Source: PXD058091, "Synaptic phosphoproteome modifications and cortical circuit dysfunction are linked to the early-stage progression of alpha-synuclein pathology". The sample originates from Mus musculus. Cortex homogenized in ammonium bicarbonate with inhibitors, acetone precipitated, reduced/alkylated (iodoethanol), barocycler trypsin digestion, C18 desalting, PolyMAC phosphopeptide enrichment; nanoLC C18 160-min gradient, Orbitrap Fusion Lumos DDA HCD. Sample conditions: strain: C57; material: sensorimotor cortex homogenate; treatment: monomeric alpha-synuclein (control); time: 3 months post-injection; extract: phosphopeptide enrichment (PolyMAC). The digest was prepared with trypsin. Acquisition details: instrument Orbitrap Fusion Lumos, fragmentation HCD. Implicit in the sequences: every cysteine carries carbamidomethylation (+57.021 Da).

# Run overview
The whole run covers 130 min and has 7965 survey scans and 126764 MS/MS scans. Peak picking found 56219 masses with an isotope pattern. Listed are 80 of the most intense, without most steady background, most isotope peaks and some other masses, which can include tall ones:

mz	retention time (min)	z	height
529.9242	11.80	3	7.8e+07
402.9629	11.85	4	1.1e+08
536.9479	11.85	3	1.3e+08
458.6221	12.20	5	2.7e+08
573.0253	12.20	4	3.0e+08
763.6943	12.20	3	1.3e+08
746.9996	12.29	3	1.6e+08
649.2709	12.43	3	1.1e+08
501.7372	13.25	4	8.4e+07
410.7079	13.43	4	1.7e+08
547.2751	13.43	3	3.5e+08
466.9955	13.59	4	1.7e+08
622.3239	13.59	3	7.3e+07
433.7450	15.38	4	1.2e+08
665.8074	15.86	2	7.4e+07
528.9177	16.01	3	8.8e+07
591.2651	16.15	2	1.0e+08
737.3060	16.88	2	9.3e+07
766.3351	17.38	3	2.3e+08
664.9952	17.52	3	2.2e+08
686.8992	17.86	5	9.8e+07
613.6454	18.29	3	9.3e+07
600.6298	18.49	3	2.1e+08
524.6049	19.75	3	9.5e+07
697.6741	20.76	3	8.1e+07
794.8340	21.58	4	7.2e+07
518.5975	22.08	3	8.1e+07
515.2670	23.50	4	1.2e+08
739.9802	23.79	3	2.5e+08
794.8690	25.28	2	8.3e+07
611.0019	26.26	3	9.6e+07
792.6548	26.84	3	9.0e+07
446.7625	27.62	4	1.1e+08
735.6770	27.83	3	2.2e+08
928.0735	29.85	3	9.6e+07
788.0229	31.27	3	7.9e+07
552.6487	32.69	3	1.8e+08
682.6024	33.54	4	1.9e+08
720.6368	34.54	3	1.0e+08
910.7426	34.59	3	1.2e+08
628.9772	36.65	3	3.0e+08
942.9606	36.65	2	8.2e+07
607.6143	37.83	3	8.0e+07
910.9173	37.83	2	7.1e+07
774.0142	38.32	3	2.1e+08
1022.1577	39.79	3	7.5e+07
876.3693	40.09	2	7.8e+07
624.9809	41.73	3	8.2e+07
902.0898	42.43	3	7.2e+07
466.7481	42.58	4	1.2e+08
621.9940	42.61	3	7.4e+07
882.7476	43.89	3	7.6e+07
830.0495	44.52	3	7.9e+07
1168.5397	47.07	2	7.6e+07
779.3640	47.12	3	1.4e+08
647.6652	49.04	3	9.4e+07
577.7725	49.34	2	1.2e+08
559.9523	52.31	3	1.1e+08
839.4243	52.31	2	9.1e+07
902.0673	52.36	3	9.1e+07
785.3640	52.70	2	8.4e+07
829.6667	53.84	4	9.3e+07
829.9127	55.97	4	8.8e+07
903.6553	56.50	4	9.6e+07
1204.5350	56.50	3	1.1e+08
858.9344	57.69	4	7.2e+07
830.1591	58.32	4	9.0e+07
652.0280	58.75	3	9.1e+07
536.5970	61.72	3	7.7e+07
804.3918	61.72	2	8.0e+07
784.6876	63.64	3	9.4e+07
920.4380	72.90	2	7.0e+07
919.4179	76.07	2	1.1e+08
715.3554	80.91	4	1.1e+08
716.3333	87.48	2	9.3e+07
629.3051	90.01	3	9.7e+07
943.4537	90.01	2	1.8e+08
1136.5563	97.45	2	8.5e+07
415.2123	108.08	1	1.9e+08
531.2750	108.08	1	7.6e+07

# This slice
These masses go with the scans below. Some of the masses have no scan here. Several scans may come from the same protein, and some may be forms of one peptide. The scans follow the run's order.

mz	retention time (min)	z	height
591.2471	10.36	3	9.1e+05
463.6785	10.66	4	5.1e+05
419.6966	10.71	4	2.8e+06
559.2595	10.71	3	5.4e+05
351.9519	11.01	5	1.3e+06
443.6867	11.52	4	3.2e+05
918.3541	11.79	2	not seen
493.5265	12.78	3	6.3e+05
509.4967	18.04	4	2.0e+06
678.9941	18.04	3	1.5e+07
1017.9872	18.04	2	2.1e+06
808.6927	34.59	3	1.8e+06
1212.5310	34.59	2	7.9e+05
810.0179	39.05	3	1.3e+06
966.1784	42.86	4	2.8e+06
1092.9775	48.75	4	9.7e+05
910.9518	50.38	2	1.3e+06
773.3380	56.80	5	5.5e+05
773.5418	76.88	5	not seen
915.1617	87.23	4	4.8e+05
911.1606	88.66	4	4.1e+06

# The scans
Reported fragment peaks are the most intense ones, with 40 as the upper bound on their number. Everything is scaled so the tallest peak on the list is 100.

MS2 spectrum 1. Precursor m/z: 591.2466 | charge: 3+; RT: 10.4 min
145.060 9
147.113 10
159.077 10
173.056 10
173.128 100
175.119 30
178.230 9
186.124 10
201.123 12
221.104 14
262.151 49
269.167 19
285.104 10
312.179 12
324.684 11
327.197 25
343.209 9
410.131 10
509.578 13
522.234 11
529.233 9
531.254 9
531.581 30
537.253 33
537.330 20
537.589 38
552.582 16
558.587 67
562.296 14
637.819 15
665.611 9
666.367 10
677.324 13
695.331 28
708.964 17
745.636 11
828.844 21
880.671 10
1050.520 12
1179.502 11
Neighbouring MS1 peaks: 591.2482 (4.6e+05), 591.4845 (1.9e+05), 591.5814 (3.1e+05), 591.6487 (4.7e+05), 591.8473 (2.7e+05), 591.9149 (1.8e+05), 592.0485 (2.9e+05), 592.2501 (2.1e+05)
Leading candidate: M[Oxidation]HDSHLSS[Phospho]DEPKHR 45%; else M[Oxidation]HDSHLS[Phospho]SDEPKHR 40%; else M[Oxidation]HDS[Phospho]HLSSDEPKHR 15%
Source protein: Excitatory amino acid transporter 2 (Slc1a2, P43006)
Ions assigned (top candidate):
175.119: y1
221.104: b2-CH4SO
269.167: y4^2
285.104: b2
312.179: y2
324.684: y5-H2O^2
537.330: y4
558.587: precursor-H3PO4^3
637.819: y11-H3PO4^2
666.367: y5
695.331: y12-H3PO4^2
1050.520: y9-H3PO4

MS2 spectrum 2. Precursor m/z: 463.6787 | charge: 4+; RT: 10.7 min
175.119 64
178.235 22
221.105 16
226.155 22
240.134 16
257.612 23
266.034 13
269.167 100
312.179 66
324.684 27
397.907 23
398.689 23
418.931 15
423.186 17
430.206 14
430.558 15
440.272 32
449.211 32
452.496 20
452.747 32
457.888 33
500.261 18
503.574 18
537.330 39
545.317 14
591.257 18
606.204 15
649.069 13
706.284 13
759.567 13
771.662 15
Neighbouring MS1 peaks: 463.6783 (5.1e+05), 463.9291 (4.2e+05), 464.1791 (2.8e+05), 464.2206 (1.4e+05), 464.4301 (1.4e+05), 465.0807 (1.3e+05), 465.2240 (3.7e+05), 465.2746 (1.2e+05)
Leading candidate: M[Oxidation]HDSHLS[Phospho]S[Phospho]DEPKHR 40%; else M[Oxidation]HDS[Phospho]HLS[Phospho]SDEPKHR 25%; else M[Oxidation]HDS[Phospho]HLSS[Phospho]DEPKHR 25%
Source protein: Excitatory amino acid transporter 2 (Slc1a2, P43006)
Ions assigned (top candidate):
175.119: y1
221.105: b2-CH4SO
226.155: int. PK
269.167: y4^2
312.179: y2
324.684: y5-H2O^2
440.272: y3
537.330: y4
606.204: b5-H2O

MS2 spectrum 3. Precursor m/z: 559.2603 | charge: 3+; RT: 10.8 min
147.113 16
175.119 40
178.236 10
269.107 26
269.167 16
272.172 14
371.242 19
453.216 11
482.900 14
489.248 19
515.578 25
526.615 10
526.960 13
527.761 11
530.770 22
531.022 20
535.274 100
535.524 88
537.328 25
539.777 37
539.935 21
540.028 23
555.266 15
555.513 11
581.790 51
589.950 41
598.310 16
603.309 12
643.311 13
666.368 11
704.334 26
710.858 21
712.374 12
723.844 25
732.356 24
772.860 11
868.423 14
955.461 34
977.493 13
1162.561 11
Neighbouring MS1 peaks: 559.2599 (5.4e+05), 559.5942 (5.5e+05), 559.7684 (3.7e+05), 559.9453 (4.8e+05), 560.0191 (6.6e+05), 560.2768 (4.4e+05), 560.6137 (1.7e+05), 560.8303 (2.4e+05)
Leading candidate: MHDSHLSSDEPKHR 99%
Source protein: Excitatory amino acid transporter 2 (Slc1a2, P43006)
Ions assigned:
175.119: y1
269.107: b2
269.167: y4^2
515.578: y13^3
537.328: y4
603.309: y10^2
666.368: y5
704.334: y12^2
772.860: y13^2
868.423: y7
955.461: y8

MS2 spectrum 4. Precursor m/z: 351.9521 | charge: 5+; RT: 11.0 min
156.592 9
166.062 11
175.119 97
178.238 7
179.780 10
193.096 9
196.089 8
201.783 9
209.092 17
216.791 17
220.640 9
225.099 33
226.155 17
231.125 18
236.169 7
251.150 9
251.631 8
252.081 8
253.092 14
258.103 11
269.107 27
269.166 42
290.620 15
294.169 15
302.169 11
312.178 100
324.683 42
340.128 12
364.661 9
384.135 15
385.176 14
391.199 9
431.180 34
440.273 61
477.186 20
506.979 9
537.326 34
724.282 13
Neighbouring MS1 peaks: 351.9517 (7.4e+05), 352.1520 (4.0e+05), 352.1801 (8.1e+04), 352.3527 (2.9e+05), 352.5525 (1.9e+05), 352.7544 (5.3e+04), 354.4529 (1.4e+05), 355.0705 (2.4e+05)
Leading candidate: MHDSHLS[Phospho]SDEPKHR 40%; else MHDSHLSS[Phospho]DEPKHR 35%; else MHDS[Phospho]HLSSDEPKHR 20%
Source protein: Excitatory amino acid transporter 2 (Slc1a2, P43006)
Ions assigned (top candidate):
156.592: y2^2
175.119: y1
179.780: y4^3
220.640: y3^2
225.099: int. SH
226.155: int. PK
251.150: int. HL
253.092: int. HD
269.107: b2
269.166: y4^2
294.169: y2-H2O
312.178: y2
324.683: y5-H2O^2
340.128: int. HDS
384.135: b3
391.199: y6^2
440.273: y3
477.186: int. HDSH
537.326: y4

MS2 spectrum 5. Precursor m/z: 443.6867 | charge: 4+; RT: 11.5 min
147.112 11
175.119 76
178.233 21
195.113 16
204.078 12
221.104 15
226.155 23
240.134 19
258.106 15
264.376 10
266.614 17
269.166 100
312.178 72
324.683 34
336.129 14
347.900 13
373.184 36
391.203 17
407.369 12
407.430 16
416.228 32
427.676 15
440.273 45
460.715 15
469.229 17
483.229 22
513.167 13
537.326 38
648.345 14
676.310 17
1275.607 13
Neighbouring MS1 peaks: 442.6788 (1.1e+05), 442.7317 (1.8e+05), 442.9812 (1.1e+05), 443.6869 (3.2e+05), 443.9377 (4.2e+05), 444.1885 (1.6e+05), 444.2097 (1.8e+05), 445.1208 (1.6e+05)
Leading candidate: M[Oxidation]HDSHLSS[Phospho]DEPKHR 45%; else M[Oxidation]HDSHLS[Phospho]SDEPKHR 40%
Source protein: Excitatory amino acid transporter 2 (Slc1a2, P43006)
Ions assigned (top candidate):
175.119: y1
221.104: b2-CH4SO
226.155: int. PK
269.166: y4^2
312.178: y2
324.683: y5-H2O^2
336.129: b3-CH4SO
391.203: y6^2
440.273: y3
469.229: y8-H3PO4^2
537.326: y4

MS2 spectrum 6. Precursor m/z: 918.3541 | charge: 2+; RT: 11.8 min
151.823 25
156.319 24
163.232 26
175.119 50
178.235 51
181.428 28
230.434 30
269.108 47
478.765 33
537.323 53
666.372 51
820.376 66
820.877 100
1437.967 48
Leading candidate: MHDS[Phospho]HLS[Phospho]SDEPKHR 45%; else MHDS[Phospho]HLSS[Phospho]DEPKHR 20%; else MHDSHLS[Phospho]S[Phospho]DEPKHR 20%
Source protein: Excitatory amino acid transporter 2 (Slc1a2, P43006)
Ions assigned (top candidate):
175.119: y1
269.108: b2
537.323: y4
666.372: y5

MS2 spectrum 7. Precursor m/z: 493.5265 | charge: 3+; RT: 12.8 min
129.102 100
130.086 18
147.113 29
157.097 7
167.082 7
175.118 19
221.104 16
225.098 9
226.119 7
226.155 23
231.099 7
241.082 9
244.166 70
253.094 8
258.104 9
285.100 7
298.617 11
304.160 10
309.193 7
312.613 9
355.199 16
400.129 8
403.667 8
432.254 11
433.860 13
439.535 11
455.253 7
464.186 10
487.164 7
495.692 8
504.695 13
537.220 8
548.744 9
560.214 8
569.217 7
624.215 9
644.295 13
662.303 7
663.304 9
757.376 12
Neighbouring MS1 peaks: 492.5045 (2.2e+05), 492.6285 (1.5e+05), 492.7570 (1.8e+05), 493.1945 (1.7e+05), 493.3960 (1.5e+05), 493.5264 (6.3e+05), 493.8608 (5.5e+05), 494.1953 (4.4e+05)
Leading candidate: M[Oxidation]HDSHLS[Phospho]SDEPK 70%; else M[Oxidation]HDSHLSS[Phospho]DEPK 25%
Source protein: Excitatory amino acid transporter 2 (Slc1a2, P43006)
Ions assigned (top candidate):
129.102: y1-H2O
130.086: y1-NH3
147.113: y1
221.104: b2-CH4SO
225.098: int. SH
226.155: y2-H2O
244.166: y2
253.094: int. HD
285.100: b2
312.613: b5^2
355.199: y3-H2O
400.129: b3
403.667: b7-H3PO4^2
487.164: b4
504.695: b9-H3PO4^2
548.744: y10-H3PO4^2
569.217: b10-H3PO4^2
624.215: b5
757.376: y7-H3PO4

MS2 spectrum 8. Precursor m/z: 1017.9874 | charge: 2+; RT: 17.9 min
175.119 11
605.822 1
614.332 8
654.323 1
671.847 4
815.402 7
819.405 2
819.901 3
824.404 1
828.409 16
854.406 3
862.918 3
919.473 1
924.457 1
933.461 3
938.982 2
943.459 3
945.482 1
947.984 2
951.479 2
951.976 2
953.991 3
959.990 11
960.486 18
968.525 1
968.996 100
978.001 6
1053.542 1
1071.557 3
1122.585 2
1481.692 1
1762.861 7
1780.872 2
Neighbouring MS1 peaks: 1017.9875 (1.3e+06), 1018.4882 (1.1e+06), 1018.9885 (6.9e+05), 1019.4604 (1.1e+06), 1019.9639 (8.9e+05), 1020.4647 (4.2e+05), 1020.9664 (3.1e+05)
Leading candidate: VIS[Phospho]PSEDRKQPSNNLDR 95%
Source protein: Protein kinase C alpha type (Prkca, P20444)
Ions assigned:
175.119: y1
605.822: y10-NH3^2
614.332: y10^2
671.847: y11^2
815.402: y7
819.405: y14-H2O^2
819.901: y14-NH3^2
828.409: y14^2
862.918: y15-H3PO4^2
943.459: y8
968.996: precursor-H3PO4^2
1053.542: y9-H2O
1071.557: y9
1122.585: b10-H3PO4
1762.861: b16-H3PO4

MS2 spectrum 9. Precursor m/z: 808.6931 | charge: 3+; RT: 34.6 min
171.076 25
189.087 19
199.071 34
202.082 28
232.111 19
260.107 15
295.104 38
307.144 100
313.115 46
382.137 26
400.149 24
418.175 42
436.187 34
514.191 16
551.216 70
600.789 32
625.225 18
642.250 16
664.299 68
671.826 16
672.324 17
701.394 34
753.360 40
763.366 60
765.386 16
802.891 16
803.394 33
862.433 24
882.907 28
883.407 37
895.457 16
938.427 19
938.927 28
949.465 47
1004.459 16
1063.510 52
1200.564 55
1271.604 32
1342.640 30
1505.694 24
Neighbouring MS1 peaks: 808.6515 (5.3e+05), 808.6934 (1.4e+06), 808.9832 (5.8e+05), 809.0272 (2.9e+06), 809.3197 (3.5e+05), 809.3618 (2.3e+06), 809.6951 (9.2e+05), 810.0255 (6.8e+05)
Leading candidate: ESNSNQCVYAAHNSVVIDECK 99%
Source protein: Excitatory amino acid transporter 2 (Slc1a2, P43006)
Ions assigned:
189.087: a2
199.071: b2-H2O
202.082: int. SN
232.111: int. CV-CO
260.107: int. CV
307.144: y2
313.115: b3-H2O
400.149: b4-H2O
418.175: y3-H2O
436.187: y3
514.191: b5-H2O
551.216: y4
600.789: y10^2
642.250: b6-H2O
664.299: y5
671.826: y12^2
672.324: y12^2 isotope
753.360: y13^2
763.366: y6
802.891: y14^2
862.433: y7
882.907: y15^2
883.407: y15^2 isotope
938.427: y16-NH3^2
938.927: y16-NH3^2 isotope
949.465: y8
1063.510: y9
1200.564: y10
1271.604: y11
1342.640: y12
1505.694: y13

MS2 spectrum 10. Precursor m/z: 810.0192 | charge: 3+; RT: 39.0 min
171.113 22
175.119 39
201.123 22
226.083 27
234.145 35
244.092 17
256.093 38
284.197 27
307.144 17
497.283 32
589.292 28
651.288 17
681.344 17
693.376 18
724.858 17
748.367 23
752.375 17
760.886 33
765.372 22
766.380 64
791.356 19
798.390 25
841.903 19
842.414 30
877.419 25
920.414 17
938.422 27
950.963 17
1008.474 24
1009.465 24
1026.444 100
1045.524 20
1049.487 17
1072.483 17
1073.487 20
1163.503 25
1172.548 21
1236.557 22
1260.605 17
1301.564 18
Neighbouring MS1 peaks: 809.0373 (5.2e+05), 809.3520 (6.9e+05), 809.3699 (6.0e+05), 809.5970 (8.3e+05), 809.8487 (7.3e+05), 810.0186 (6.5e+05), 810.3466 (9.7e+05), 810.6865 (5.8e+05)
Leading candidate: SS[Phospho]SADFGTFSTSQSHQTASTVSK 40%; else S[Phospho]SSADFGTFSTSQSHQTASTVSK 40%; else SSS[Phospho]ADFGTFSTSQSHQTASTVSK 20%
Source protein: Arf-GAP domain and FG repeat-containing protein 1 (Agfg1, Q8K2K6)
Ions assigned (top candidate):
234.145: y2
244.092: b3-H3PO4
681.344: y13^2
693.376: y7
724.858: y14^2
798.390: y15^2
877.419: y17^2
950.963: y18^2
1008.474: y19^2
1045.524: y10
1260.605: y12

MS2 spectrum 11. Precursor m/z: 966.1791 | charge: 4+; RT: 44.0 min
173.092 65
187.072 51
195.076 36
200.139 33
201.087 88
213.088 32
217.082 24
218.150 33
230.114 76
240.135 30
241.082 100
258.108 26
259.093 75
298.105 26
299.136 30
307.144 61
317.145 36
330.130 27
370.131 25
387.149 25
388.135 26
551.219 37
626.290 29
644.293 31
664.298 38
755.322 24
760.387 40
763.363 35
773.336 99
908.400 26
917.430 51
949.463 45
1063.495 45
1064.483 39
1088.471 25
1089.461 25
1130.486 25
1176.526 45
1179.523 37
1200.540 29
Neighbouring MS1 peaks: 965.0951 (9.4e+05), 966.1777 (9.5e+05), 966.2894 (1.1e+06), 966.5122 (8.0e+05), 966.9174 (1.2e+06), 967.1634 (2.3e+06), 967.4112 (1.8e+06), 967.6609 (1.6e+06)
Leading candidate: TQSIYDDKNHRESNSNQCVY[Phospho]AAHNSVVIDECK 40%; else TQSIYDDKNHRES[Phospho]NSNQCVYAAHNSVVIDECK 20%; else TQSIYDDKNHRESNS[Phospho]NQCVYAAHNSVVIDECK 20%
Source protein: Excitatory amino acid transporter 2 (Slc1a2, P43006), if the peptide is right
Ions assigned (top candidate):
213.088: b2-NH3
230.114: b2
299.136: b3-H2O
307.144: y2
317.145: b3
551.219: y4
664.298: y5
763.363: y6
949.463: y8
1063.495: y9
1089.461: b18^2
1130.486: b19-NH3^2

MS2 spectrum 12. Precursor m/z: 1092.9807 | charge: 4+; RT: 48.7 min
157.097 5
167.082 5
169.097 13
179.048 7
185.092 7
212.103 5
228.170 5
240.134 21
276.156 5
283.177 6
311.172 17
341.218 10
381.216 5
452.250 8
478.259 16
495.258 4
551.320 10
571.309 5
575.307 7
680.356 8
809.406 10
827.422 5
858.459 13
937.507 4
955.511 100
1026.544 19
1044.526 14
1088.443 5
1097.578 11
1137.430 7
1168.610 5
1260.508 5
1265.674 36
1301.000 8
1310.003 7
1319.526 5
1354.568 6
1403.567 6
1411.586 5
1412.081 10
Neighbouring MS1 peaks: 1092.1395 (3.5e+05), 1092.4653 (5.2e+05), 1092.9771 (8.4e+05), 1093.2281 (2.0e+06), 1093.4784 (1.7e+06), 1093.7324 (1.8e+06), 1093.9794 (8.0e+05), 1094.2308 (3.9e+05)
Leading candidate: VKLDDDS[Phospho]EEDEESRECQESTSSVANPSPAAAPPSVAVEEK 35%; else VKLDDDSEEDEES[Phospho]RECQESTSSVANPSPAAAPPSVAVEEK 30%; else VKLDDDSEEDEESRECQESTSS[Phospho]VANPSPAAAPPSVAVEEK 5%; else VKLDDDSEEDEESRECQES[Phospho]TSSVANPSPAAAPPSVAVEEK 5%
Source protein: Splicing factor, suppressor of white-apricot homolog (Sfswap, Q3USH5), if the peptide is right
Ions assigned (top candidate):
157.097: int. PS-CO
167.082: int. PS-H2O
169.097: int. PA
185.092: int. PS
212.103: int. NP
228.170: b2
240.134: int. PAA
276.156: y2
311.172: int. PAAA
381.216: int. PPSV
452.250: int. PPSVA
478.259: y9^2
495.258: int. PSPAAA
551.320: int. PPSVAV
571.309: b5
575.307: y5
809.406: y17-NH3^2
858.459: y8
937.507: y9-H2O
955.511: y9
1026.544: y10
1088.443: b18-H3PO4^2
1097.578: y11
1137.430: b18^2
1168.610: y12
1265.674: y13
1310.003: b22-NH3^2
1354.568: b24-H3PO4^2
1403.567: b24^2
1411.586: b25-H3PO4^2
1412.081: b25-H3PO4^2 isotope

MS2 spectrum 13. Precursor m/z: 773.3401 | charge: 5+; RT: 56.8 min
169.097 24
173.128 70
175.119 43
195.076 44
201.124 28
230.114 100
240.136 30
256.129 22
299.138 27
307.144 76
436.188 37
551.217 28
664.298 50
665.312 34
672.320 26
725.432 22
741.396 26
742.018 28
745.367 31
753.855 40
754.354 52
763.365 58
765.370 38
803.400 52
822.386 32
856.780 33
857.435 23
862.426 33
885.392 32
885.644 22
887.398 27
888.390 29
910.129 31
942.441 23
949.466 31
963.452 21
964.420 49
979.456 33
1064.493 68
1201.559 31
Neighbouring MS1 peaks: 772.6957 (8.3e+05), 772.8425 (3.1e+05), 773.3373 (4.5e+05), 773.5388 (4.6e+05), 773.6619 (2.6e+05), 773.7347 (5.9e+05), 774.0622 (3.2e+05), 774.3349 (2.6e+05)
Compared with scan 9, this peptide measures about 1438.61 Da heavier. Recurring here: that scan's y2, y3, y4, y5, y6, y7 and y8.
Leading candidate: TQSIYDDKNHRESNSNQCVY[Phospho]AAHN[Deamidated]SVVIDECK 85%
Source protein: Excitatory amino acid transporter 2 (Slc1a2, P43006)
Ions assigned:
173.128: int. SI-CO
201.124: int. SI
230.114: b2
299.138: b3-H2O
307.144: y2
436.188: y3
551.217: y4
664.298: y5
672.320: y12^2
745.367: y6-H2O
763.365: y6
862.426: y7
888.390: b15^2
949.466: y8
1064.493: y9
1201.559: y10

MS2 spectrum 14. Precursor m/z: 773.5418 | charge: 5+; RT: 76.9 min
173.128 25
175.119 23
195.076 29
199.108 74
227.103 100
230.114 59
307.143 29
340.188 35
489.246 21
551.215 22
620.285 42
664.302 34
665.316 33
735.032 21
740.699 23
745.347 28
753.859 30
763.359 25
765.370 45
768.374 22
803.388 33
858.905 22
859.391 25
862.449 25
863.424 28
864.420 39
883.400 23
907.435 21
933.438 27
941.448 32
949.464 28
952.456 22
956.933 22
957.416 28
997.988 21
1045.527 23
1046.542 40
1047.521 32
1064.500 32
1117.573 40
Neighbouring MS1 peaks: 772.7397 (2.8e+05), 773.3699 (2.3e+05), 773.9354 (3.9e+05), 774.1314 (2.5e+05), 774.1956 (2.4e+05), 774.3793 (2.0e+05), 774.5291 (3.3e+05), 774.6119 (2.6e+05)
Leading candidate: TQSIYDDKNHRESNS[Phospho]NQCVYAAHN[Deamidated]SVVIDECK picked at isotope +1 55%; else TQS[Phospho]IYDDKNHRESNSNQCVYAAHNSVVIDECK picked at isotope +2 10%; else TQSIY[Phospho]DDKNHRESNSNQCVYAAHNSVVIDECK picked at isotope +2 10%; else TQSIYDDKNHRESNSNQCVY[Phospho]AAHNSVVIDECK picked at isotope +2 5%
Source protein: Excitatory amino acid transporter 2 (Slc1a2, P43006), if the peptide is right
Ions assigned (top candidate):
230.114: b2
307.143: y2
551.215: y4
664.302: y5
745.347: y6-H2O
753.859: y13^2
763.359: y6
803.388: y14^2
862.449: y7
883.400: y15^2
933.438: b8-H2O
949.464: y8
1064.500: y9

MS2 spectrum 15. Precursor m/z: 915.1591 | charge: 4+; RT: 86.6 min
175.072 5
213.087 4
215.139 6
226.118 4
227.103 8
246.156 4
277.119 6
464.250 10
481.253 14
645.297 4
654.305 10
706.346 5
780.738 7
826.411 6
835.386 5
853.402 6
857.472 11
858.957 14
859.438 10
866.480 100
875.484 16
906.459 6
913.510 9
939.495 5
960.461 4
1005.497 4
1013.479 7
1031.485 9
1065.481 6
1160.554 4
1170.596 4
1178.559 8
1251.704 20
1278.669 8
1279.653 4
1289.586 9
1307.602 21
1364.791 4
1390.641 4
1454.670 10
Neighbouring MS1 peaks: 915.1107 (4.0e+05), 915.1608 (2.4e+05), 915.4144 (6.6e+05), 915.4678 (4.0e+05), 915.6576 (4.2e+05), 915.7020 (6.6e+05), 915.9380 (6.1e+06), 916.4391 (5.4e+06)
Leading candidate: EHM[Oxidation]MDGVTTRTFCGTPDY[Phospho]IAPEIIAYQPYGK 20%; else EHMM[Oxidation]DGVTTRTFCGTPDY[Phospho]IAPEIIAYQPYGK 20%; else EHM[Oxidation]MDGVTTRTFCGT[Phospho]PDYIAPEIIAYQPYGK 15%
Source protein: Protein kinase C alpha type (Prkca, P20444), if the peptide is right
Ions assigned (top candidate):
464.250: y4
826.411: y7
853.402: y14^2
939.495: y8
1278.669: y11
Likely also present: ELTEEKETAFEFLSSA, charge 2, m/z 915.94; its peaks: b9 1031.485, b10 1178.559, b11 1307.602, b12 1454.670

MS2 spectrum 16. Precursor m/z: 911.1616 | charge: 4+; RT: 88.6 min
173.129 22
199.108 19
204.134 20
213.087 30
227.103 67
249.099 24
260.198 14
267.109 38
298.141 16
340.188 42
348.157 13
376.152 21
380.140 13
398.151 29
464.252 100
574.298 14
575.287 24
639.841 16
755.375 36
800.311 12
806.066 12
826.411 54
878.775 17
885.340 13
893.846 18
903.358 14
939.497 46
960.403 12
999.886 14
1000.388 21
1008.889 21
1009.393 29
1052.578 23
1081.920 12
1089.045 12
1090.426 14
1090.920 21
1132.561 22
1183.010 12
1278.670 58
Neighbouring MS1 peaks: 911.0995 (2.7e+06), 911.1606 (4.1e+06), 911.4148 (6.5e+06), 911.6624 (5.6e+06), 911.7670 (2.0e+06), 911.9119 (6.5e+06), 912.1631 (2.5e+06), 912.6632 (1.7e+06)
Leading candidate: EHMMDGVTTRTFCGT[Phospho]PDYIAPEIIAYQPYGK 50%; else EHMMDGVTTRT[Phospho]FCGTPDYIAPEIIAYQPYGK 15%; else EHMMDGVTT[Phospho]RTFCGTPDYIAPEIIAYQPYGK 10%; else EHMMDGVT[Phospho]TRTFCGTPDYIAPEIIAYQPYGK 10%
Source protein: Protein kinase C alpha type (Prkca, P20444)
Ions assigned (top candidate):
199.108: int. PE-CO
204.134: y2
213.087: int. PD
227.103: int. PE
249.099: b2-H2O
267.109: b2
298.141: int. APE
340.188: int. PEI
376.152: int. PDY
380.140: b3-H2O
398.151: b3
464.252: y4
575.287: y5-NH3
639.841: y11^2
755.375: y6
800.311: b7
826.411: y7
893.846: b15-H2O^2
939.497: y8
999.886: b17-H2O^2
1000.388: b17-H2O^2 isotope
1008.889: b17^2
1009.393: b17^2 isotope
1052.578: y9
1090.426: b18^2
1090.920: b18^2 isotope
1278.670: y11

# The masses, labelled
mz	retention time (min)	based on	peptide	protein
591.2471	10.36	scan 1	M[Oxidation]HDSHLSS[Phospho]DEPKHR (site uncertain)	Slc1a2
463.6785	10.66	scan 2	M[Oxidation]HDSHLS[Phospho]S[Phospho]DEPKHR (site uncertain)	Slc1a2
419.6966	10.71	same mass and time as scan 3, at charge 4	MHDSHLSSDEPKHR	Slc1a2
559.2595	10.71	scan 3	MHDSHLSSDEPKHR	Slc1a2
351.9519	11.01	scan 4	MHDSHLS[Phospho]SDEPKHR (site uncertain)	Slc1a2
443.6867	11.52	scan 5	M[Oxidation]HDSHLSS[Phospho]DEPKHR (site uncertain)	Slc1a2
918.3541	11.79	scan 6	MHDS[Phospho]HLS[Phospho]SDEPKHR (site uncertain)	Slc1a2
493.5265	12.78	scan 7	M[Oxidation]HDSHLS[Phospho]SDEPK (site uncertain)	Slc1a2
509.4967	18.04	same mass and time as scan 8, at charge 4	VIS[Phospho]PSEDRKQPSNNLDR	Prkca
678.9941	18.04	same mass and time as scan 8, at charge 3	VIS[Phospho]PSEDRKQPSNNLDR	Prkca
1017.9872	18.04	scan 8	VIS[Phospho]PSEDRKQPSNNLDR	Prkca
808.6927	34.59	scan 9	ESNSNQCVYAAHNSVVIDECK	Slc1a2
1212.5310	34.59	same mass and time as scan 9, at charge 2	ESNSNQCVYAAHNSVVIDECK	Slc1a2
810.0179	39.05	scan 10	SS[Phospho]SADFGTFSTSQSHQTASTVSK (site uncertain)	Agfg1
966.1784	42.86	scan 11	TQSIYDDKNHRESNSNQCVY[Phospho]AAHNSVVIDECK (only a guess)	Slc1a2, if the peptide is right
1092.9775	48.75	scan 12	VKLDDDS[Phospho]EEDEESRECQESTSSVANPSPAAAPPSVAVEEK (only a guess)	Sfswap, if the peptide is right
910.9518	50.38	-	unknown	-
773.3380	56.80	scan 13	TQSIYDDKNHRESNSNQCVY[Phospho]AAHN[Deamidated]SVVIDECK	Slc1a2
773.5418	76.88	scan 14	TQSIYDDKNHRESNS[Phospho]NQCVYAAHN[Deamidated]SVVIDECK picked at isotope +1 (uncertain)	Slc1a2, if the peptide is right
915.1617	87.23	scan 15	EHM[Oxidation]MDGVTTRTFCGTPDY[Phospho]IAPEIIAYQPYGK (only a guess)	Prkca, if the peptide is right
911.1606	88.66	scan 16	EHMMDGVTTRTFCGT[Phospho]PDYIAPEIIAYQPYGK (site uncertain)	Prkca

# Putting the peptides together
- Scans 1, 2, 3, 4, 5, 6, 7, 9 and 13: 4 peptides of Excitatory amino acid transporter 2 (Slc1a2, P43006). These scans cover residues 18-31 and 518-549 of its 572 residues. Scans 11 and 14 may belong here too.
- Scans 8 and 16: 2 peptides of Protein kinase C alpha type (Prkca, P20444). These scans cover residues 317-333 and 487-517 of its 672 residues. Scan 15 may belong here too.